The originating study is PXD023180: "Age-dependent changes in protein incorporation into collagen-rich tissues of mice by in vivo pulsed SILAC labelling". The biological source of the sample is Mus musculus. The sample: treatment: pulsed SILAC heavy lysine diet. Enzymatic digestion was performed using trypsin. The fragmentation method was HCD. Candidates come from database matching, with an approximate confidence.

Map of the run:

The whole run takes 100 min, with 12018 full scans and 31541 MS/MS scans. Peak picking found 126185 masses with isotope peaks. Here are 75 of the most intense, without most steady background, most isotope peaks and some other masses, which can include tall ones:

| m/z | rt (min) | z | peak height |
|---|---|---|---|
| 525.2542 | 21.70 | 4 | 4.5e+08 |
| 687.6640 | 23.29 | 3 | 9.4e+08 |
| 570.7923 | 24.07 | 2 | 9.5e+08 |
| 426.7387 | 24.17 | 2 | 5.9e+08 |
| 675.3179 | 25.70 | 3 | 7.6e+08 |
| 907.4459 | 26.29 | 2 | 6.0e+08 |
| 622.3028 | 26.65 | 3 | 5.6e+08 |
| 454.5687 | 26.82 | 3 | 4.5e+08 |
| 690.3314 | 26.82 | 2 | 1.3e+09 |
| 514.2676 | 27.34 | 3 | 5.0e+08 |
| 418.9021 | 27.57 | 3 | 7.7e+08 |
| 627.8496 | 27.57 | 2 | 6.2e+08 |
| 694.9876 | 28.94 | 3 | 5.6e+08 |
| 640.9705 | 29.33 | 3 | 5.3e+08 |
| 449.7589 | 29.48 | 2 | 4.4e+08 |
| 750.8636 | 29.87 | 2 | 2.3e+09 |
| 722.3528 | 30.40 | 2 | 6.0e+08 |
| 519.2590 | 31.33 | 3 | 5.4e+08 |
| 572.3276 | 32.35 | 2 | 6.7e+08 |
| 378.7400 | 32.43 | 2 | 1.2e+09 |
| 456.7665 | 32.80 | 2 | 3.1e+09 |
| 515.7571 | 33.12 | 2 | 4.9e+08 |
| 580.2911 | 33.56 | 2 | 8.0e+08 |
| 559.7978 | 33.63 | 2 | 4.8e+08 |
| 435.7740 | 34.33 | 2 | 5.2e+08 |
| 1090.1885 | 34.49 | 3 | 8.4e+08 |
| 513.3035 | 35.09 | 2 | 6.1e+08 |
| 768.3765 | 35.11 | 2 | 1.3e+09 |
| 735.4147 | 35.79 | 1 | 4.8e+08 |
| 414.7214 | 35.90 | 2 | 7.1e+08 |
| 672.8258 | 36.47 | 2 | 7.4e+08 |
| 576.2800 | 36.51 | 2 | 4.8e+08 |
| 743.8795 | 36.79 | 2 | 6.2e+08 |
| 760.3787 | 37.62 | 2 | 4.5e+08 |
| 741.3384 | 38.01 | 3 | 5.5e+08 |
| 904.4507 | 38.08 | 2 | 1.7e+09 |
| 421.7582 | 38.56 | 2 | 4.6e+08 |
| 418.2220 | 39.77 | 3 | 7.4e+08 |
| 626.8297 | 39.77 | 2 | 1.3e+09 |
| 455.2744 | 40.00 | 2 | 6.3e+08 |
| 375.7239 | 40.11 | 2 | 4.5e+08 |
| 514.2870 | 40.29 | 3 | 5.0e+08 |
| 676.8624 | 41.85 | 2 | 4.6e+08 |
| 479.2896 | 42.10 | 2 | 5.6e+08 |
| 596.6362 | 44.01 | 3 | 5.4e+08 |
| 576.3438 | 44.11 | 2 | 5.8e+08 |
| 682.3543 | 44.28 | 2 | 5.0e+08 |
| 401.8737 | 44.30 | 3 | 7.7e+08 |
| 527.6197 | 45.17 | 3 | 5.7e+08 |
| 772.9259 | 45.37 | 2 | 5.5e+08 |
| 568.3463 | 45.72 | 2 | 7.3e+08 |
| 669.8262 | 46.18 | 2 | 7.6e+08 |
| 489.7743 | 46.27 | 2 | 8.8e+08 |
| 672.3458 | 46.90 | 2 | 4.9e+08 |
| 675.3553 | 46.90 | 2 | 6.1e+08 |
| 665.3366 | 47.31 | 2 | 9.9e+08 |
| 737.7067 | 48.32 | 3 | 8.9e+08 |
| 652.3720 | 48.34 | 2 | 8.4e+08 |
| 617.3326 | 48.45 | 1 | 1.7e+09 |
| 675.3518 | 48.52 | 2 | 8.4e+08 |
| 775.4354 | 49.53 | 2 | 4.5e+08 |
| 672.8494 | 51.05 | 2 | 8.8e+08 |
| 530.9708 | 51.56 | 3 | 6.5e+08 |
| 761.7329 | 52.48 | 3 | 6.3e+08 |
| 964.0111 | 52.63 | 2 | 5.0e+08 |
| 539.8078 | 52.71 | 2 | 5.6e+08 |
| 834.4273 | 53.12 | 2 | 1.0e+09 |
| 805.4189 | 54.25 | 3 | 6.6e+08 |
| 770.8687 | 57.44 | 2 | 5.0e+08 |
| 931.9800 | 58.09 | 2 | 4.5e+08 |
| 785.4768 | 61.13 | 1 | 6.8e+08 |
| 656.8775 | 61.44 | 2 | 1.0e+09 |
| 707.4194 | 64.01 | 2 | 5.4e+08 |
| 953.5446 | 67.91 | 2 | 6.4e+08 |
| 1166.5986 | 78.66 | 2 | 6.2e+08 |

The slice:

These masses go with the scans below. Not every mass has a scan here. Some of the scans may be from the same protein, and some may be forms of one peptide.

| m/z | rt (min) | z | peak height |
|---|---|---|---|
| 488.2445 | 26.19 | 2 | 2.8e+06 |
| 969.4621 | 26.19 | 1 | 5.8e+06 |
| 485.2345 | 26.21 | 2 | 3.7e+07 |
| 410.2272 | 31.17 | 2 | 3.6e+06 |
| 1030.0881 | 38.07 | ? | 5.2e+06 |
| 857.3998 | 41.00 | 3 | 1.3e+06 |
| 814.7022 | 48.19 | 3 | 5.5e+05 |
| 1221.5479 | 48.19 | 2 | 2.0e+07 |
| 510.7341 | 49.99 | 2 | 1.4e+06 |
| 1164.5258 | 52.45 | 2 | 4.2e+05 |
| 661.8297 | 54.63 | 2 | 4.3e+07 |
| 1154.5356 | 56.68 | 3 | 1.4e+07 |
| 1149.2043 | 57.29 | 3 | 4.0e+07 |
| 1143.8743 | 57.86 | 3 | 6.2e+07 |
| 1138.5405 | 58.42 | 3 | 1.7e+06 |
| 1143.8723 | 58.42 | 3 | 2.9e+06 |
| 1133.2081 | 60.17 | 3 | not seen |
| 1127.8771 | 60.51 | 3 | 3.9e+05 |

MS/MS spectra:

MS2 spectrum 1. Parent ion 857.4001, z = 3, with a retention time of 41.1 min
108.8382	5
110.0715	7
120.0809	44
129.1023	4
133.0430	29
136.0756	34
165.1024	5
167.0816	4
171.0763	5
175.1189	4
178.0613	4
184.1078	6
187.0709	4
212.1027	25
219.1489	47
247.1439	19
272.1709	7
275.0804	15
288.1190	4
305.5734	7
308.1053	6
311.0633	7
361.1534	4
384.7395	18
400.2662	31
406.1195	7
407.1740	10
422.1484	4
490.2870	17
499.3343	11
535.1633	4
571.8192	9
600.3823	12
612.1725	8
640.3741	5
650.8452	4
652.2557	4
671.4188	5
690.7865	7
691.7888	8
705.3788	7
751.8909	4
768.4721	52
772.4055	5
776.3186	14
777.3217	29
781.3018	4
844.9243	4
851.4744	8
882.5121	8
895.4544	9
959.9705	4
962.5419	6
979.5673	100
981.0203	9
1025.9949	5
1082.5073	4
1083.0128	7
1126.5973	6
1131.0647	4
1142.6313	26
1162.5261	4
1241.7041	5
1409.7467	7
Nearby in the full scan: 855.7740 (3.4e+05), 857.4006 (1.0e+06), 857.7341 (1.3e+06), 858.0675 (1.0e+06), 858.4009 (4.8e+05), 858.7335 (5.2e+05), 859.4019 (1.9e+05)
Identified fragments: y3 = 400.2662, y4 = 499.3343, y5 = 600.3823, y6 = 671.4188, y7 = 768.4721, y7++ = 384.7395, y8 = 882.5121, y9 = 979.5673, y9++ = 490.2870, y10 = 1142.6313, y10++ = 571.8192, y11 = 1241.7041, y13++ = 751.8909, y15++ = 844.9243, y16++ = 895.4544, y17++ = 959.9705, y19++ = 1082.5073, y20++ = 1162.5261, b2 = 247.1439, b3 = 407.1740, b5 = 652.2557, b6 = 781.3018, y1-H2O = 129.1023, y9-NH3 = 962.5419, a2 = 219.1489, PN-CO internal = 184.1078, GE internal = 187.0709, PN internal = 212.1027, C(cam)N internal = 275.0804, ETG internal = 288.1190, FC(cam) internal = 308.1053, TC(cam)V internal = 361.1534, C(cam)NM internal = 406.1195, FC(cam)N internal = 422.1484, C(cam)NME internal = 535.1633, imm F = 120.0809, imm C(cam) = 133.0430, imm Y = 136.0756, y19++ isotope = 1083.0128
Sequences that fit:
1. VFC(cam)NMETGETC(cam)VYPNPATVPRK: 99%

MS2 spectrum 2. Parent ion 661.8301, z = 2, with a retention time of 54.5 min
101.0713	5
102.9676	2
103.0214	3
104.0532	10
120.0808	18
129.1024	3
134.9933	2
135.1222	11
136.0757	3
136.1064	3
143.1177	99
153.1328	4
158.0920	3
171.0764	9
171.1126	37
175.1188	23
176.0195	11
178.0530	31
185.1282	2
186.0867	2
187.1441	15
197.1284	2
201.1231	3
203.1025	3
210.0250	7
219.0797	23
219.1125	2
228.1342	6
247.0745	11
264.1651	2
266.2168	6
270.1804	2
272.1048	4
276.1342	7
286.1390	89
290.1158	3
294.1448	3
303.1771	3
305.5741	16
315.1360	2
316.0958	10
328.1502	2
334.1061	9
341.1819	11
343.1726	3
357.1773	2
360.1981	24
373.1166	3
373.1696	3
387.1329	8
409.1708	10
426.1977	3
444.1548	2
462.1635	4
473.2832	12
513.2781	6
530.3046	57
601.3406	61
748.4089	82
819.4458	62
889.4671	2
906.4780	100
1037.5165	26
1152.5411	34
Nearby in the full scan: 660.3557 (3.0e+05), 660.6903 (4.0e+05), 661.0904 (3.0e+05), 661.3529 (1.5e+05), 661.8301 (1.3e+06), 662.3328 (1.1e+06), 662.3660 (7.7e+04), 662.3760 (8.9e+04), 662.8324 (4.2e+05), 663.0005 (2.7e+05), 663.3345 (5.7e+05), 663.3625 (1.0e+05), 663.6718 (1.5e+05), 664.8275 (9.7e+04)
Identified fragments: y1 = 175.1188, y2 = 303.1771, y3 = 360.1981, y4 = 473.2832, y5 = 530.3046, y6 = 601.3406, y7 = 748.4089, y8 = 819.4458, y9 = 906.4780, y10 = 1037.5165, y11 = 1152.5411, b2 = 171.1126, b3 = 286.1390, y1-NH3 = 158.0920, y3-NH3 = 343.1726, y5-NH3 = 513.2781, a2 = 143.1177, GQ internal = 186.0867, MS internal = 219.0797, AF internal = 219.1125, GLG internal = 228.1342, DM internal = 247.0745, MSA-H2O internal = 272.1048, FAG internal = 276.1342, MSA internal = 290.1158, DMS-H2O internal = 316.0958, DMS internal = 334.1061, imm Q = 101.0713, imm M = 104.0532, imm F = 120.0808
Sequences that fit:
1. GIDMSAFAGLGQR: 99%

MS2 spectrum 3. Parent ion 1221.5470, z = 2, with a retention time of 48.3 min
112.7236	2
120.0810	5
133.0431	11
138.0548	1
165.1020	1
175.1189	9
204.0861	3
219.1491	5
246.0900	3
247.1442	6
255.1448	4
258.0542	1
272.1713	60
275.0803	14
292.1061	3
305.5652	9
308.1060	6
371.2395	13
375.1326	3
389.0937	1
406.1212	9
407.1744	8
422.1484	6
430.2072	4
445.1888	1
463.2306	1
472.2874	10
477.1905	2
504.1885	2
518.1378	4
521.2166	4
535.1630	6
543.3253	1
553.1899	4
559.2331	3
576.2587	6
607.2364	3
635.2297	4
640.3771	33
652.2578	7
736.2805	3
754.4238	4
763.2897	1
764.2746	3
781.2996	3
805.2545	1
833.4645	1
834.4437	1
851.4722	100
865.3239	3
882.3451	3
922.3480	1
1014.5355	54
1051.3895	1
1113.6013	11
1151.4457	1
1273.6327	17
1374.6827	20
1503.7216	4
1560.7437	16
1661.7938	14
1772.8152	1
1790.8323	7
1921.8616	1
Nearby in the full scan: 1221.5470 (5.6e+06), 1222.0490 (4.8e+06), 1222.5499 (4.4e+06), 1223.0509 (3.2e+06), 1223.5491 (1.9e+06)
Relative to scan 1, this peptide measures about 128.10 Da lighter. Recurring here: that scan's b2, b3, b5 and b6. Shifted by that mass: that scan's y3 to 272.1713 (y2 here), y4 to 371.2395 (y3 here), y5 to 472.2874 (y4 here), y6 to 543.3253 (y5 here), y7 to 640.3771 (y6 here).
Identified fragments: y1 = 175.1189, y2 = 272.1713, y3 = 371.2395, y4 = 472.2874, y5 = 543.3253, y6 = 640.3771, y7 = 754.4238, y8 = 851.4722, y9 = 1014.5355, y10 = 1113.6013, y11 = 1273.6327, y12 = 1374.6827, y13 = 1503.7216, y14 = 1560.7437, y15 = 1661.7938, y16 = 1790.8323, y17 = 1921.8616, b2 = 247.1442, b3 = 407.1744, b4 = 521.2166, b5 = 652.2578, b6 = 781.2996, b7 = 882.3451, y2-NH3 = 255.1448, y8-H2O = 833.4645, y8-NH3 = 834.4437, y16-H2O = 1772.8152, b4-NH3 = 504.1885, b5-NH3 = 635.2297, b6-H2O = 763.2897, b6-NH3 = 764.2746, b7-NH3 = 865.3239, b8-NH3 = 922.3480, b9-NH3 = 1051.3895, b10-H2O = 1151.4457, a2 = 219.1491, NM internal = 246.0900, C(cam)N internal = 275.0803, FC(cam) internal = 308.1060, NME internal = 375.1326, C(cam)NM internal = 406.1212, FC(cam)N internal = 422.1484, C(cam)NME internal = 535.1630, FC(cam)NM internal = 553.1899, imm F = 120.0810, imm C(cam) = 133.0431
Sequences that fit:
1. VFC(cam)NMETGETC(cam)VYPNPATVPR: 99%

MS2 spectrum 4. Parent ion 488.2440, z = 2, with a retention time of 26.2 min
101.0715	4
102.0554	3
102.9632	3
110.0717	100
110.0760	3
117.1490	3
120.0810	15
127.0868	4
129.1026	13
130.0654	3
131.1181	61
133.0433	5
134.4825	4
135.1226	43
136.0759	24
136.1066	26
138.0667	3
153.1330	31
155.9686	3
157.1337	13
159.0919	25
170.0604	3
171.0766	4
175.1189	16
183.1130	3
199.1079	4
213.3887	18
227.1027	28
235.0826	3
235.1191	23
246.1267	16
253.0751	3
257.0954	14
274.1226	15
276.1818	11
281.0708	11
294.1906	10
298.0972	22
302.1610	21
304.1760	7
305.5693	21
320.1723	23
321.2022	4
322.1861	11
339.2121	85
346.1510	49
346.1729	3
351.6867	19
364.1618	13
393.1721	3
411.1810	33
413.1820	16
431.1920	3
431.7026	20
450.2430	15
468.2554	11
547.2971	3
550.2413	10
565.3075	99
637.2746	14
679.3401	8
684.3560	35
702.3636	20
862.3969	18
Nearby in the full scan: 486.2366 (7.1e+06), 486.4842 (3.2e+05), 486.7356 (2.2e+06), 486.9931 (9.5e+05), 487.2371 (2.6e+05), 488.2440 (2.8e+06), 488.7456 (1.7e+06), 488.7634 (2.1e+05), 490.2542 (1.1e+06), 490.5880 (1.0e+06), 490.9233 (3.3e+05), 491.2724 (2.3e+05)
Identified fragments: y1 = 153.1330, y2 = 339.2121, y3 = 468.2554, y4 = 565.3075, y5 = 702.3636, y5++ = 351.6867, y6 = 862.3969, y6++ = 431.7026, b2 = 274.1226, b3 = 411.1810, b5 = 637.2746, y1-H2O = 135.1226, y1-NH3 = 136.1066, y2-H2O = 321.2022, y2-NH3 = 322.1861, y3-H2O = 450.2430, y4-H2O = 547.2971, y5-H2O = 684.3560, b3-H2O = 393.1721, a2 = 246.1267, PE-CO internal = 199.1079, PE internal = 227.1027, HP internal = 235.1191, C(cam)H internal = 298.0972, HPE-H2O internal = 346.1510, HPE internal = 364.1618, PEW internal = 413.1820, HPEW internal = 550.2413, imm E = 102.0554, imm H = 110.0717, imm C(cam) = 133.0433, imm W = 159.0919
Sequences that fit:
1. LC(cam)HPEWK(+6): 99%

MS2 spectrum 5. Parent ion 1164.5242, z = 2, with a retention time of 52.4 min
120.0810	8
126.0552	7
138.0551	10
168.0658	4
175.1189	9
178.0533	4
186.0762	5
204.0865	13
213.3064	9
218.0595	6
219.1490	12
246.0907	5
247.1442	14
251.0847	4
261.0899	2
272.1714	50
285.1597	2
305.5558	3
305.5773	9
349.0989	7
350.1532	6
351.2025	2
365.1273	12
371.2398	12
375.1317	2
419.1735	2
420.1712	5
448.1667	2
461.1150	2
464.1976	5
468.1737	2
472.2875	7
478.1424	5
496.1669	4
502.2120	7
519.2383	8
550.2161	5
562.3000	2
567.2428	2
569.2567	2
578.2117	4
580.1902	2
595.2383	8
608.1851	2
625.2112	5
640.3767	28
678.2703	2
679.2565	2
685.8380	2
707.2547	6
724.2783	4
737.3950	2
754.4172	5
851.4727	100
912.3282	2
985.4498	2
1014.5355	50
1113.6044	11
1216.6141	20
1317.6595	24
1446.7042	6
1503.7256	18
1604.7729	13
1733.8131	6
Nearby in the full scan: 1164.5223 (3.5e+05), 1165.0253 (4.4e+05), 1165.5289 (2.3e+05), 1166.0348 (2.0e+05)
Relative to scan 3, this peptide measures about 114.05 Da lighter. The peaks in common include scan 3's y2, y3, y4, y6, y7, y8, y9 and y10. Moved by the same mass: scan 3's y14 to 1446.7042 (y13 here).
Identified fragments: y1 = 175.1189, y2 = 272.1714, y3 = 371.2398, y4 = 472.2875, y6 = 640.3767, y7 = 754.4172, y8 = 851.4727, y9 = 1014.5355, y10 = 1113.6044, y11 = 1216.6141, y12 = 1317.6595, y13 = 1446.7042, y14 = 1503.7256, y15 = 1604.7729, y16 = 1733.8131, b2 = 247.1442, b3 = 350.1532, b4 = 464.1976, b5 = 595.2383, b6 = 724.2783, y7-NH3 = 737.3950, b5-NH3 = 578.2117, b6-NH3 = 707.2547, a2 = 219.1490, a5 = 567.2428, CN internal = 218.0595, NM internal = 246.0907, FC internal = 251.0847, ME internal = 261.0899, CNM internal = 349.0989, FCN internal = 365.1273, NME internal = 375.1317, CNME internal = 478.1424, FCNM internal = 496.1669, imm F = 120.0810
Sequences that fit:
1. VFCNMETGETCVYPNPATVPR: 99%

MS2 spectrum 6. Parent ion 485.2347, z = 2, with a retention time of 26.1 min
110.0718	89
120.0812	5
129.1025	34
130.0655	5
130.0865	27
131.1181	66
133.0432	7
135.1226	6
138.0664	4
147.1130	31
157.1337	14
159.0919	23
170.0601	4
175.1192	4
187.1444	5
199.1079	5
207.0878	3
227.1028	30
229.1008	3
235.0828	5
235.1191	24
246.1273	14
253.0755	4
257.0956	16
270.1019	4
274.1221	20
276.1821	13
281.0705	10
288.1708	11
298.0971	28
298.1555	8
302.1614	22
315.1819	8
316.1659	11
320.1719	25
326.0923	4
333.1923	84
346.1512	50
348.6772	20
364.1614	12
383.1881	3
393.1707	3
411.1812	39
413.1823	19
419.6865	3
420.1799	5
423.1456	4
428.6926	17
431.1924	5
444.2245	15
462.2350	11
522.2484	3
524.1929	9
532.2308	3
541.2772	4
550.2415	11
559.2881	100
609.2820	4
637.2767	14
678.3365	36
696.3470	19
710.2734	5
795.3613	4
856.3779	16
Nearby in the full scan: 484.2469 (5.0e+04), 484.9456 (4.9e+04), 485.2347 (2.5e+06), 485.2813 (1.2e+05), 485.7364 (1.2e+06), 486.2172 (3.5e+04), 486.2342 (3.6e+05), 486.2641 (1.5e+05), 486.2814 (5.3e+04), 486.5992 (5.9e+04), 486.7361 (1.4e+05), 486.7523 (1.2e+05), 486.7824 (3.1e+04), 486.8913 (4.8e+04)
Compared with scan 4, this peptide measures about 6.02 Da lighter. The peaks in common include that scan's b2, b3 and b5. Moved by the same mass: that scan's y1 to 147.1130, y2 to 333.1923, y3 to 462.2350, y4 to 559.2881, y5 to 696.3470.
Identified fragments: y1 = 147.1130, y2 = 333.1923, y3 = 462.2350, y4 = 559.2881, y5 = 696.3470, y5++ = 348.6772, y6 = 856.3779, y6++ = 428.6926, b2 = 274.1221, b3 = 411.1812, b5 = 637.2767, y1-H2O = 129.1025, y1-NH3 = 130.0865, y2-H2O = 315.1819, y2-NH3 = 316.1659, y3-H2O = 444.2245, y4-H2O = 541.2772, y5-H2O = 678.3365, y6-H2O++ = 419.6865, y6-NH3++ = 420.1799, b3-H2O = 393.1707, a2 = 246.1273, a3 = 383.1881, a5 = 609.2820, PE-CO internal = 199.1079, PE internal = 227.1028, HP internal = 235.1191, C(cam)H-CO internal = 270.1019, C(cam)H internal = 298.0971, HPE-H2O internal = 346.1512, HPE internal = 364.1614, PEW internal = 413.1823, C(cam)HPE internal = 524.1929, HPEW internal = 550.2415, imm H = 110.0718, imm C(cam) = 133.0432, imm W = 159.0919
Sequences that fit:
1. LC(cam)HPEWK: 99%

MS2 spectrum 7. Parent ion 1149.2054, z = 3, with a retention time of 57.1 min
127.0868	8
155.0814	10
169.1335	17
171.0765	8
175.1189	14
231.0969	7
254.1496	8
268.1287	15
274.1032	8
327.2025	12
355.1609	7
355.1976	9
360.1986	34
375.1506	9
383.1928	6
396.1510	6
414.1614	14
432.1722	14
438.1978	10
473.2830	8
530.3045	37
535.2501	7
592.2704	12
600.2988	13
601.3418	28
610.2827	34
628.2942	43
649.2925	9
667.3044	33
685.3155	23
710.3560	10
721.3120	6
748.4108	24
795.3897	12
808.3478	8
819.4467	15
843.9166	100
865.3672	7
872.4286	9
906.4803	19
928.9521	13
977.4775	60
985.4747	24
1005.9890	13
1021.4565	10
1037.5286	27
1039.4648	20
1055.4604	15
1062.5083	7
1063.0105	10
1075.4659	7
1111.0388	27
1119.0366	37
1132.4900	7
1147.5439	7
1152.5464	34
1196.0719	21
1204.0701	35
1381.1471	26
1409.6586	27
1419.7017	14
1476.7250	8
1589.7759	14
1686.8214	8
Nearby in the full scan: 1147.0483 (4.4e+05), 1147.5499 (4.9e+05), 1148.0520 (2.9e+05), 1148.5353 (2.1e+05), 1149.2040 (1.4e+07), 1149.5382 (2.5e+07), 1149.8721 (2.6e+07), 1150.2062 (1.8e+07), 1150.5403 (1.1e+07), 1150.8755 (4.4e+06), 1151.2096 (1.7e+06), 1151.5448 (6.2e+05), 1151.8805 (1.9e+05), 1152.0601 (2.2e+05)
Compared with scan 2, the neutral mass is about 2122.95 Da heavier. Recurring here: scan 2's y3, y4, y5, y6, y7, y8, y9 and y10.
Identified fragments: y1 = 175.1189, y3 = 360.1986, y4 = 473.2830, y5 = 530.3045, y6 = 601.3418, y7 = 748.4108, y8 = 819.4467, y9 = 906.4803, y10 = 1037.5286, y14 = 1419.7017, y14++ = 710.3560, y15 = 1476.7250, y16 = 1589.7759, y16++ = 795.3897, y17 = 1686.8214, y17++ = 843.9166, y18++ = 872.4286, y19++ = 928.9521, y20++ = 977.4775, y21++ = 1005.9890, y22++ = 1062.5083, y23++ = 1119.0366, y24++ = 1147.5439, y25++ = 1204.0701, y29++ = 1381.1471, y30++ = 1409.6586, b3 = 274.1032, b4 = 375.1506, b5 = 432.1722, b7 = 628.2942, b8 = 685.3155, b12 = 1039.4648, b5-H2O = 414.1614, b7-H2O = 610.2827, b8-H2O = 667.3044, b12-H2O = 1021.4565, a7 = 600.2988, GP-CO internal = 127.0868, GP internal = 155.0814, P(ox)G internal = 171.0765, ET internal = 231.0969, GPV internal = 254.1496, GPP(ox) internal = 268.1287, PP(ox)GS internal = 355.1609, TGPV internal = 355.1976, PGID internal = 383.1928, P(ox)GPP(ox)G internal = 438.1978, P(ox)GPP(ox)GP internal = 535.2501, y22++ isotope = 1063.0105
Sequences that fit:
1. SGETGPVGPP(ox)GSP(ox)GP(ox)P(ox)GPP(ox)GPP(ox)GPGIDMSAFAGLGQR: 70%

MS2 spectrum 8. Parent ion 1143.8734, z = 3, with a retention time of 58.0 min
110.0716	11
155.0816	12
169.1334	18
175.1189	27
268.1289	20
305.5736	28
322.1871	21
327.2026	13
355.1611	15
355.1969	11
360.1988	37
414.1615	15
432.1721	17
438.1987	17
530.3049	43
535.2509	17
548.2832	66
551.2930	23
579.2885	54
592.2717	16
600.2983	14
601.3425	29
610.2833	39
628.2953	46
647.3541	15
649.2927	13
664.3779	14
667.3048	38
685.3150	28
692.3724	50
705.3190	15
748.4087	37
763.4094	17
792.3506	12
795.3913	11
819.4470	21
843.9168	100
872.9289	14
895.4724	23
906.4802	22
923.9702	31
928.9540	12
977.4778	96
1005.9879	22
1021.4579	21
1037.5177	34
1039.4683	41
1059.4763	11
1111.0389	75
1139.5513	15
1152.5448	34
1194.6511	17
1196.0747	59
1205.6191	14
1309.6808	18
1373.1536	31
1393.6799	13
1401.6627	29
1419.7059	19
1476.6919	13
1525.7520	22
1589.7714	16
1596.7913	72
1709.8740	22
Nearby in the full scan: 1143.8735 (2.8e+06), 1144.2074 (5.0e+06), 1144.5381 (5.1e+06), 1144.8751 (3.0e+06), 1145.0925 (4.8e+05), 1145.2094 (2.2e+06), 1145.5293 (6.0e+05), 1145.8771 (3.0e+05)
Relative to scan 2, the neutral mass is about 2106.95 Da heavier. The peaks in common include that scan's y1, y3, y5, y6, y7, y8, y9 and y10.
Identified fragments: y1 = 175.1189, y3 = 360.1988, y5 = 530.3049, y6 = 601.3425, y7 = 748.4087, y8 = 819.4470, y9 = 906.4802, y10 = 1037.5177, y14 = 1419.7059, y16 = 1589.7714, y16++ = 795.3913, y17++ = 843.9168, y19++ = 928.9540, y20++ = 977.4778, y21++ = 1005.9879, y23++ = 1111.0389, y24++ = 1139.5513, y25++ = 1196.0747, y29++ = 1373.1536, y30++ = 1401.6627, b5 = 432.1721, b7 = 628.2953, b8 = 685.3150, b12 = 1039.4683, b5-H2O = 414.1615, b7-H2O = 610.2833, b8-H2O = 667.3048, b12-H2O = 1021.4579, a7 = 600.2983, GP internal = 155.0816, GPP(ox) internal = 268.1289, PP(ox)GS internal = 355.1611, TGPV internal = 355.1969, P(ox)GPP(ox)G internal = 438.1987, P(ox)GPP(ox)GP internal = 535.2509
Sequences that fit:
1. SGETGPVGPP(ox)GSP(ox)GPP(ox)GPP(ox)GPP(ox)GPGIDMSAFAGLGQR: 75%

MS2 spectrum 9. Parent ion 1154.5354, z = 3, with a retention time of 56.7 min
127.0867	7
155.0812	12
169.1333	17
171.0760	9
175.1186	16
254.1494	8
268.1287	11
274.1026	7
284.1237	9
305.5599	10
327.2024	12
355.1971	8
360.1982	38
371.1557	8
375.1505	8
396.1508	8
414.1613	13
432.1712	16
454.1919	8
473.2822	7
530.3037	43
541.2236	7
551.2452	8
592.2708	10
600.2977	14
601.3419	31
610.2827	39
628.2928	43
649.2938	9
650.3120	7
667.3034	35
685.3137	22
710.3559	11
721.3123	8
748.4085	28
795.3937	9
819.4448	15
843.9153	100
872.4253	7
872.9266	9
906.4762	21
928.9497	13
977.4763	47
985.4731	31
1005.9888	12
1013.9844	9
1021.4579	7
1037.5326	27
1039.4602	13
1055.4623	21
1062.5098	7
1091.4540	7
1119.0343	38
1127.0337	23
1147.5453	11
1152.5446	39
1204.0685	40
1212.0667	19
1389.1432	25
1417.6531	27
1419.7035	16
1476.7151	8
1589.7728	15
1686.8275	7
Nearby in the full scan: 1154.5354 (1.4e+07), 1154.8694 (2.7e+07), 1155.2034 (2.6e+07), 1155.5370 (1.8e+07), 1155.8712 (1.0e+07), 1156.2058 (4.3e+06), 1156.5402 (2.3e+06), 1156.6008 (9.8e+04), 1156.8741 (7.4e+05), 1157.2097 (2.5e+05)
Against scan 2, the neutral mass is about 2138.94 Da heavier. Shared peaks include scan 2's y1, y3, y4, y5, y6, y7, y8 and y9.
Identified fragments: y1 = 175.1186, y3 = 360.1982, y4 = 473.2822, y5 = 530.3037, y6 = 601.3419, y7 = 748.4085, y8 = 819.4448, y9 = 906.4762, y14 = 1419.7035, y14++ = 710.3559, y15 = 1476.7151, y16 = 1589.7728, y16++ = 795.3937, y17 = 1686.8275, y17++ = 843.9153, y18++ = 872.4253, y19++ = 928.9497, y20++ = 985.4731, y21++ = 1013.9844, y23++ = 1127.0337, y25++ = 1212.0667, y29++ = 1389.1432, y30++ = 1417.6531, b3 = 274.1026, b4 = 375.1505, b5 = 432.1712, b7 = 628.2928, b8 = 685.3137, b12 = 1039.4602, b5-H2O = 414.1613, b7-H2O = 610.2827, b8-H2O = 667.3034, b12-H2O = 1021.4579, a7 = 600.2977, GP-CO internal = 127.0867, GP internal = 155.0812, GP(ox) internal = 171.0760, GPV internal = 254.1494, GP(ox)P internal = 268.1287, P(ox)GP(ox) internal = 284.1237, TGPV internal = 355.1971, SP(ox)GP(ox) internal = 371.1557, P(ox)GP(ox)P(ox)G internal = 454.1919, P(ox)GP(ox)P(ox)GP internal = 551.2452, y18++ isotope = 872.9266
Sequences that fit:
1. SGETGPVGP(ox)PGSP(ox)GP(ox)P(ox)GP(ox)P(ox)GPP(ox)GPGIDMSAFAGLGQR: 75%

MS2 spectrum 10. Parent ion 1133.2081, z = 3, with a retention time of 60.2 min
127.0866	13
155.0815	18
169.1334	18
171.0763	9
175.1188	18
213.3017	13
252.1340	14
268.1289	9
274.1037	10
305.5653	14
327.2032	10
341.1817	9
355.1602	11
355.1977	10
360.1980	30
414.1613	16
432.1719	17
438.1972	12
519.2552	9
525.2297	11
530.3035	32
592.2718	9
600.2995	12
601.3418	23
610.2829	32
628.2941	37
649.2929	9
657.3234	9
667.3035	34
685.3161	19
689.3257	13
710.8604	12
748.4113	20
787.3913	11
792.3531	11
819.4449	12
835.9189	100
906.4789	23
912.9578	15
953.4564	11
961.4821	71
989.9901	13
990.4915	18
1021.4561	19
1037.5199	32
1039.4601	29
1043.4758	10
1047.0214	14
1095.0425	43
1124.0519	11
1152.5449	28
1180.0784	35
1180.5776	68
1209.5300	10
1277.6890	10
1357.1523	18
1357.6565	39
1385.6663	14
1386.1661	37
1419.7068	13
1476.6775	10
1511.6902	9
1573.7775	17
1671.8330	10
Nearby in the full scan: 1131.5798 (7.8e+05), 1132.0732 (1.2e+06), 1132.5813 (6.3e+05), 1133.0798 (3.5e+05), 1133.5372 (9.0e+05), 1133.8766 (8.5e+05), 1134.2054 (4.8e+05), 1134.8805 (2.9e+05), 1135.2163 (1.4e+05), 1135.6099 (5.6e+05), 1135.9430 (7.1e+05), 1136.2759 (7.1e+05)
Compared with scan 2, the neutral mass is about 2074.96 Da heavier. The peaks in common include that scan's y1, y3, y5, y6, y7, y8, y9 and y10.
Identified fragments: y1 = 175.1188, y3 = 360.1980, y5 = 530.3035, y6 = 601.3418, y7 = 748.4113, y8 = 819.4449, y9 = 906.4789, y10 = 1037.5199, y14 = 1419.7068, y16 = 1573.7775, y16++ = 787.3913, y17++ = 835.9189, y19++ = 912.9578, y20++ = 961.4821, y21++ = 989.9901, y23++ = 1095.0425, y25++ = 1180.0784, y29++ = 1357.1523, y30++ = 1385.6663, b3 = 274.1037, b5 = 432.1719, b7 = 628.2941, b8 = 685.3161, b12 = 1039.4601, b14 = 1209.5300, b5-H2O = 414.1613, b7-H2O = 610.2829, b8-H2O = 667.3035, b12-H2O = 1021.4561, a7 = 600.2995, a8 = 657.3234, GP-CO internal = 127.0866, GP internal = 155.0815, P(ox)G internal = 171.0763, GPP internal = 252.1340, GPP(ox) internal = 268.1289, PP(ox)GS internal = 355.1602, TGPV internal = 355.1977, P(ox)GPP(ox)G internal = 438.1972, PP(ox)GPPG internal = 519.2552, PP(ox)GSP(ox)G internal = 525.2297, y21++ isotope = 990.4915, y25++ isotope = 1180.5776, y29++ isotope = 1357.6565, y30++ isotope = 1386.1661
Sequences that fit:
1. SGETGPVGPP(ox)GSP(ox)GPP(ox)GPPGPPGPGIDMSAFAGLGQR: 70%

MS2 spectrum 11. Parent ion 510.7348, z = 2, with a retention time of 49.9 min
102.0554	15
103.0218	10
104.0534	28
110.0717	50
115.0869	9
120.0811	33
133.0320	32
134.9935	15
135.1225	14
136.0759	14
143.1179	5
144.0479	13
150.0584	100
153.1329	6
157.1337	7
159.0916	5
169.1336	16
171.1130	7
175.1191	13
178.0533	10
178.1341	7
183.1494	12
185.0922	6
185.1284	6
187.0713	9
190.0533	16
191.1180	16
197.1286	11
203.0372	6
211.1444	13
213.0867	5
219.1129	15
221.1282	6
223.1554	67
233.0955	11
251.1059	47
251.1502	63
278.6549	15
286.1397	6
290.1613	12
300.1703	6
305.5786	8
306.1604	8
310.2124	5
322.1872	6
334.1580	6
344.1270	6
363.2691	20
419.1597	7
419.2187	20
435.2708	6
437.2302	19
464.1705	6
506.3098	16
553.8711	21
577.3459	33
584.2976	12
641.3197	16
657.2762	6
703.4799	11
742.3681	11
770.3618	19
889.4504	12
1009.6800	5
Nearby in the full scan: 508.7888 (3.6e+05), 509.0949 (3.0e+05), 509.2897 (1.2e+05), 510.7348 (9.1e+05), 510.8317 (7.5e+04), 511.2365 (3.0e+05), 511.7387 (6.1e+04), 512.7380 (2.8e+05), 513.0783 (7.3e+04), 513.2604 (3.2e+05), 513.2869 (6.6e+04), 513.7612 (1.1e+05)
Identified fragments: y1 = 150.0584, y2 = 251.1059, b2 = 251.1502, b3 = 437.2302, b4 = 584.2976, b5 = 641.3197, b6 = 770.3618, y2-H2O = 233.0955, y4-H2O = 419.1597, b3-H2O = 419.2187, a2 = 223.1554, a6 = 742.3681, GE internal = 187.0713, IW internal = 300.1703, WF-CO internal = 306.1604, WF internal = 334.1580, imm E = 102.0554, imm M = 104.0534, imm H = 110.0717, imm F = 120.0811, imm W = 159.0916
Sequences that fit:
1. HIWFGETM: 99%

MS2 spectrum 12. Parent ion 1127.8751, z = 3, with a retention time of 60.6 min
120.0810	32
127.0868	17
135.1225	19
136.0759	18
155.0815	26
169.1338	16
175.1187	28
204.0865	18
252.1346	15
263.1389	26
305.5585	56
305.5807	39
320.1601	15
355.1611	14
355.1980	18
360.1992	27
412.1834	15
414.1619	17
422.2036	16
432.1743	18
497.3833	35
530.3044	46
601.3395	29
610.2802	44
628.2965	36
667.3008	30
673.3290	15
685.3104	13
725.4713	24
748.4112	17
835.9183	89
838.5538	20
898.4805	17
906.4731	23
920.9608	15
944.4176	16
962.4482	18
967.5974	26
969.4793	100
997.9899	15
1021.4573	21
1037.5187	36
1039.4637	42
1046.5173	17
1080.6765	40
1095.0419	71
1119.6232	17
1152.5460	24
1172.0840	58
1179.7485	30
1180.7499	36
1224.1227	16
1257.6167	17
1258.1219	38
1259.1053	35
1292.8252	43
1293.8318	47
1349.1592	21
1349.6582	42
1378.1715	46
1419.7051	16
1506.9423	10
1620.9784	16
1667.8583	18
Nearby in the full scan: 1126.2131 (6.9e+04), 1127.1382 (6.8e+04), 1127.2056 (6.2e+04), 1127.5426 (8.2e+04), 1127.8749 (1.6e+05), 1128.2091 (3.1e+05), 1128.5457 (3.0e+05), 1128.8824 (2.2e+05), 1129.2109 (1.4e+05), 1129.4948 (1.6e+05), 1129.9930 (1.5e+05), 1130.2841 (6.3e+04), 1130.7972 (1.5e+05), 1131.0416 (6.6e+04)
Relative to scan 2, the neutral mass is about 2058.96 Da heavier. Shared peaks include scan 2's y1, y3, y5, y6, y7, y9, y10 and y11.
Identified fragments: y1 = 175.1187, y3 = 360.1992, y5 = 530.3044, y6 = 601.3395, y7 = 748.4112, y9 = 906.4731, y10 = 1037.5187, y11 = 1152.5460, y14 = 1419.7051, y17++ = 835.9183, y19++ = 920.9608, y20++ = 969.4793, y21++ = 997.9899, y22++ = 1046.5173, y23++ = 1095.0419, y25++ = 1172.0840, y29++ = 1349.1592, b5 = 432.1743, b7 = 628.2965, b8 = 685.3104, b12 = 1039.4637, b5-H2O = 414.1619, b7-H2O = 610.2802, b8-H2O = 667.3008, b12-H2O = 1021.4573, GP-CO internal = 127.0868, GP internal = 155.0815, PGP internal = 252.1346, PP(ox)GS internal = 355.1611, TGPV internal = 355.1980, P(ox)GSPG internal = 412.1834, PGPP(ox)G internal = 422.2036, imm F = 120.0810, y29++ isotope = 1349.6582
Sequences that fit:
1. SGETGPVGPP(ox)GSPGPPGPP(ox)GPPGPGIDMSAFAGLGQR: 60%
2. SGETGPVGPP(ox)GSPGPPGPPGPP(ox)GPGIDMSAFAGLGQR: 5%

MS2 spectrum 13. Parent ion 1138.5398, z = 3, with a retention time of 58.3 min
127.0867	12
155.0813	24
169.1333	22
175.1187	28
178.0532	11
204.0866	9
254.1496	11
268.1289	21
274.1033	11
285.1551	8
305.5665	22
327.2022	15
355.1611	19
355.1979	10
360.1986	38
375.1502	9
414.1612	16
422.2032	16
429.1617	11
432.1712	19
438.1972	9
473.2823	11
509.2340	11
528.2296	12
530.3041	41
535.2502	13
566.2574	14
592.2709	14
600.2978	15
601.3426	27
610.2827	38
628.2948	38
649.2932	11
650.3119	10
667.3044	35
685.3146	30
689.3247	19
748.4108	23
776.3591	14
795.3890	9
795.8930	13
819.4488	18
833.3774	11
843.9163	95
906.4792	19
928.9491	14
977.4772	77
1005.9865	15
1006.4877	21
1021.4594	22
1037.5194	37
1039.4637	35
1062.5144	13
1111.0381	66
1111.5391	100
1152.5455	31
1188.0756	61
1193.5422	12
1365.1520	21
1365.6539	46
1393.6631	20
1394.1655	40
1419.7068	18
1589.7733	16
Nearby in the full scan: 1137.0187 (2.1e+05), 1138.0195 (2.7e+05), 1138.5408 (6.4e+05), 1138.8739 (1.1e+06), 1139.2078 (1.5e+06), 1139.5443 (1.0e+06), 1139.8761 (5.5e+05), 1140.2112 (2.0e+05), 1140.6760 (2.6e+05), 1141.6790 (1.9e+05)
Against scan 2, this peptide measures about 2090.95 Da heavier. Recurring here: that scan's y4, y5, y6, y7, y8, y9, y10 and y11.
Identified fragments: y1 = 175.1187, y3 = 360.1986, y4 = 473.2823, y5 = 530.3041, y6 = 601.3426, y7 = 748.4108, y8 = 819.4488, y9 = 906.4792, y10 = 1037.5194, y11 = 1152.5455, y14 = 1419.7068, y16 = 1589.7733, y16++ = 795.3890, y17++ = 843.9163, y19++ = 928.9491, y20++ = 977.4772, y21++ = 1005.9865, y22++ = 1062.5144, y23++ = 1111.0381, y25++ = 1188.0756, y29++ = 1365.1520, y30++ = 1393.6631, b3 = 274.1033, b4 = 375.1502, b5 = 432.1712, b7 = 628.2948, b8 = 685.3146, b12 = 1039.4637, b14 = 1193.5422, b5-H2O = 414.1612, b7-H2O = 610.2827, b8-H2O = 667.3044, b12-H2O = 1021.4594, a7 = 600.2978, GP-CO internal = 127.0867, GP internal = 155.0813, GPV internal = 254.1496, GPP(ox) internal = 268.1289, PP(ox)GS internal = 355.1611, TGPV internal = 355.1979, PGPP(ox)G internal = 422.2032, P(ox)GPP(ox)G internal = 438.1972, PP(ox)GSPG internal = 509.2340, PP(ox)GPP(ox)G internal = 535.2502, y16++ isotope = 795.8930, y21++ isotope = 1006.4877, y23++ isotope = 1111.5391, y29++ isotope = 1365.6539, y30++ isotope = 1394.1655
Sequences that fit:
1. SGETGPVGPP(ox)GSPGPP(ox)GPP(ox)GPP(ox)GPGIDMSAFAGLGQR: 60%
2. SGETGPVGPP(ox)GSPGPP(ox)GPP(ox)GPPGP(ox)GIDMSAFAGLGQR: 5%

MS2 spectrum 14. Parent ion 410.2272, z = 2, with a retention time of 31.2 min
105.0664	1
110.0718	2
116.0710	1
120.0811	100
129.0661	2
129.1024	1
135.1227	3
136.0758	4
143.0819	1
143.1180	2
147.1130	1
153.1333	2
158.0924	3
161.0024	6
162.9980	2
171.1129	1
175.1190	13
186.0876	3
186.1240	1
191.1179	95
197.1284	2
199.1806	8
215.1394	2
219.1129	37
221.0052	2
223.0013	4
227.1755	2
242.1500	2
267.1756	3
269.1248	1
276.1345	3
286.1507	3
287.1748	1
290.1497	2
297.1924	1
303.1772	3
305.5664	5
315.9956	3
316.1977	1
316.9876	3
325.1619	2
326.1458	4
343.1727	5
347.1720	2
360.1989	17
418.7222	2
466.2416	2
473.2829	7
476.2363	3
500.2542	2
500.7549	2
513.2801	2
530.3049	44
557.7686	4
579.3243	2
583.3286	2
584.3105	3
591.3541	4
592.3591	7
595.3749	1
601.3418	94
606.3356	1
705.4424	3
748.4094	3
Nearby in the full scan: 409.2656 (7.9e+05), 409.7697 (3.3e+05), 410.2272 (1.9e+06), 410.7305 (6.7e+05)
Relative to scan 2, this peptide measures about 503.21 Da lighter. The peaks in common include scan 2's y1, y2, y3, y4, y5, y6 and y7.
Identified fragments: y1 = 175.1190, y2 = 303.1772, y3 = 360.1989, y4 = 473.2829, y5 = 530.3049, y6 = 601.3418, y7 = 748.4094, b2 = 219.1129, b3 = 290.1497, b4 = 347.1720, y1-NH3 = 158.0924, y2-NH3 = 286.1507, y3-NH3 = 343.1727, y5-NH3 = 513.2801, y6-NH3 = 584.3105, a2 = 191.1179, AG internal = 129.0661, GL-CO internal = 143.1180, GL internal = 171.1129, GQ internal = 186.0876, AGL internal = 242.1500, FAG internal = 276.1345, imm F = 120.0811
Sequences that fit:
1. AFAGLGQR: 99%

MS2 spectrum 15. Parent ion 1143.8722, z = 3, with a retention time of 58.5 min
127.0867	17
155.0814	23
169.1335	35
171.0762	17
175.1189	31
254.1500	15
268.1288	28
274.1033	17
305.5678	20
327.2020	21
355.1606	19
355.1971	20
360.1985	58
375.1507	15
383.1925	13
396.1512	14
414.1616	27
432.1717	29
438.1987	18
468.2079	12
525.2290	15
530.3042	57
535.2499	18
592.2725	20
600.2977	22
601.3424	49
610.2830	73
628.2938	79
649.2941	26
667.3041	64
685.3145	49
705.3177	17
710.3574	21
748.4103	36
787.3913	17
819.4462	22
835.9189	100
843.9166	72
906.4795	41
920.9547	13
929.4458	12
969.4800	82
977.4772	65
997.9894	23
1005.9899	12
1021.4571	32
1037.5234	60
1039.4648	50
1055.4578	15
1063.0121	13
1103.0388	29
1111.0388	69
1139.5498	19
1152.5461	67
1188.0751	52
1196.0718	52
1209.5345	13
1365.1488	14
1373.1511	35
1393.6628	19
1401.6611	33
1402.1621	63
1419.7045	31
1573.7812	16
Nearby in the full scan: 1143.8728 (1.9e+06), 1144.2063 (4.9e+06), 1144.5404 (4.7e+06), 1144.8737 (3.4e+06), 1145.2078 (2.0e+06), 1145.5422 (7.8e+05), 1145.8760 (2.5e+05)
Identified fragments: y1 = 175.1189, y3 = 360.1985, y5 = 530.3042, y6 = 601.3424, y7 = 748.4103, y8 = 819.4462, y9 = 906.4795, y10 = 1037.5234, y14 = 1419.7045, y14++ = 710.3574, y16 = 1573.7812, y16++ = 787.3913, y17++ = 835.9189, y19++ = 920.9547, y20++ = 969.4800, y21++ = 997.9894, y23++ = 1111.0388, y24++ = 1139.5498, y25++ = 1196.0718, y29++ = 1373.1511, y30++ = 1401.6611, b3 = 274.1033, b4 = 375.1507, b5 = 432.1717, b7 = 628.2938, b8 = 685.3145, b12 = 1039.4648, b14 = 1209.5345, b5-H2O = 414.1616, b7-H2O = 610.2830, b8-H2O = 667.3041, b12-H2O = 1021.4571, a7 = 600.2977, GP-CO internal = 127.0867, GP internal = 155.0814, P(ox)G internal = 171.0762, GPV internal = 254.1500, GPP(ox) internal = 268.1288, PP(ox)GS internal = 355.1606, TGPV internal = 355.1971, PGID internal = 383.1925, P(ox)GPP(ox)G internal = 438.1987, PP(ox)GSP(ox) internal = 468.2079, PP(ox)GSP(ox)G internal = 525.2290, P(ox)GPP(ox)GP internal = 535.2499, y30++ isotope = 1402.1621
Sequences that fit:
1. SGETGPVGPP(ox)GSP(ox)GP(ox)P(ox)GPP(ox)GPPGPGIDMSAFAGLGQR: 30%
2. SGETGPVGPP(ox)GSP(ox)GPP(ox)GP(ox)P(ox)GPPGPGIDMSAFAGLGQR: 30%

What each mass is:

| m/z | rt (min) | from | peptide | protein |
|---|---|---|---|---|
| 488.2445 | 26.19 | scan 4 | LC(cam)HPEWK(+6) | Col2a1 |
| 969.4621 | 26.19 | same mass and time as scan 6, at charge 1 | LC(cam)HPEWK | Col2a1 |
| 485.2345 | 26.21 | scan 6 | LC(cam)HPEWK | Col2a1 |
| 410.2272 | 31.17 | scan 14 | AFAGLGQR | Col2a1 |
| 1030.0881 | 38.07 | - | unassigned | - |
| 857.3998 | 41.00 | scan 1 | VFC(cam)NMETGETC(cam)VYPNPATVPRK | Col2a1 |
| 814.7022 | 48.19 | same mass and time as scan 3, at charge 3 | VFC(cam)NMETGETC(cam)VYPNPATVPR | Col2a1 |
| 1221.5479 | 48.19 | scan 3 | VFC(cam)NMETGETC(cam)VYPNPATVPR | Col2a1 |
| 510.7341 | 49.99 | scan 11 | HIWFGETM | Col2a1 |
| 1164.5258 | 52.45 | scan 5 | VFCNMETGETCVYPNPATVPR | Col2a1 |
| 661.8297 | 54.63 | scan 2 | GIDMSAFAGLGQR | Col2a1 |
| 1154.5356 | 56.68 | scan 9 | SGETGPVGP(ox)PGSP(ox)GP(ox)P(ox)GP(ox)P(ox)GPP(ox)GPGIDMSAFAGLGQR (uncertain) | Col2a1, if the peptide is right |
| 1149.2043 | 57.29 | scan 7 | SGETGPVGPP(ox)GSP(ox)GP(ox)P(ox)GPP(ox)GPP(ox)GPGIDMSAFAGLGQR (uncertain) | Col2a1, if the peptide is right |
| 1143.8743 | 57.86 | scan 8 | SGETGPVGPP(ox)GSP(ox)GPP(ox)GPP(ox)GPP(ox)GPGIDMSAFAGLGQR (uncertain) | Col2a1, if the peptide is right |
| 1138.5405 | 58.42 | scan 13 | SGETGPVGPP(ox)GSPGPP(ox)GPP(ox)GPP(ox)GPGIDMSAFAGLGQR (uncertain) | Col2a1, if the peptide is right |
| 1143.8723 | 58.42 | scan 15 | SGETGPVGPP(ox)GSP(ox)GP(ox)P(ox)GPP(ox)GPPGPGIDMSAFAGLGQR (only a guess) | Col2a1, if the peptide is right |
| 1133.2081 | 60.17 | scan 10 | SGETGPVGPP(ox)GSP(ox)GPP(ox)GPPGPPGPGIDMSAFAGLGQR (uncertain) | Col2a1, if the peptide is right |
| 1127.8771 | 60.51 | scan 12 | SGETGPVGPP(ox)GSPGPPGPP(ox)GPPGPGIDMSAFAGLGQR (uncertain) | Col2a1, if the peptide is right |

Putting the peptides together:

- Scans 1, 2, 3, 4, 5, 6, 11 and 14: 6 peptides of Collagen alpha-1(II) chain (Col2a1, P28481). These scans cover residues 1217-1229, 1288-1294, 1313-1334 and 1346-1353 of its 1487 residues. Scans 7, 8, 9, 10, 12, 13 and 15 may belong here too.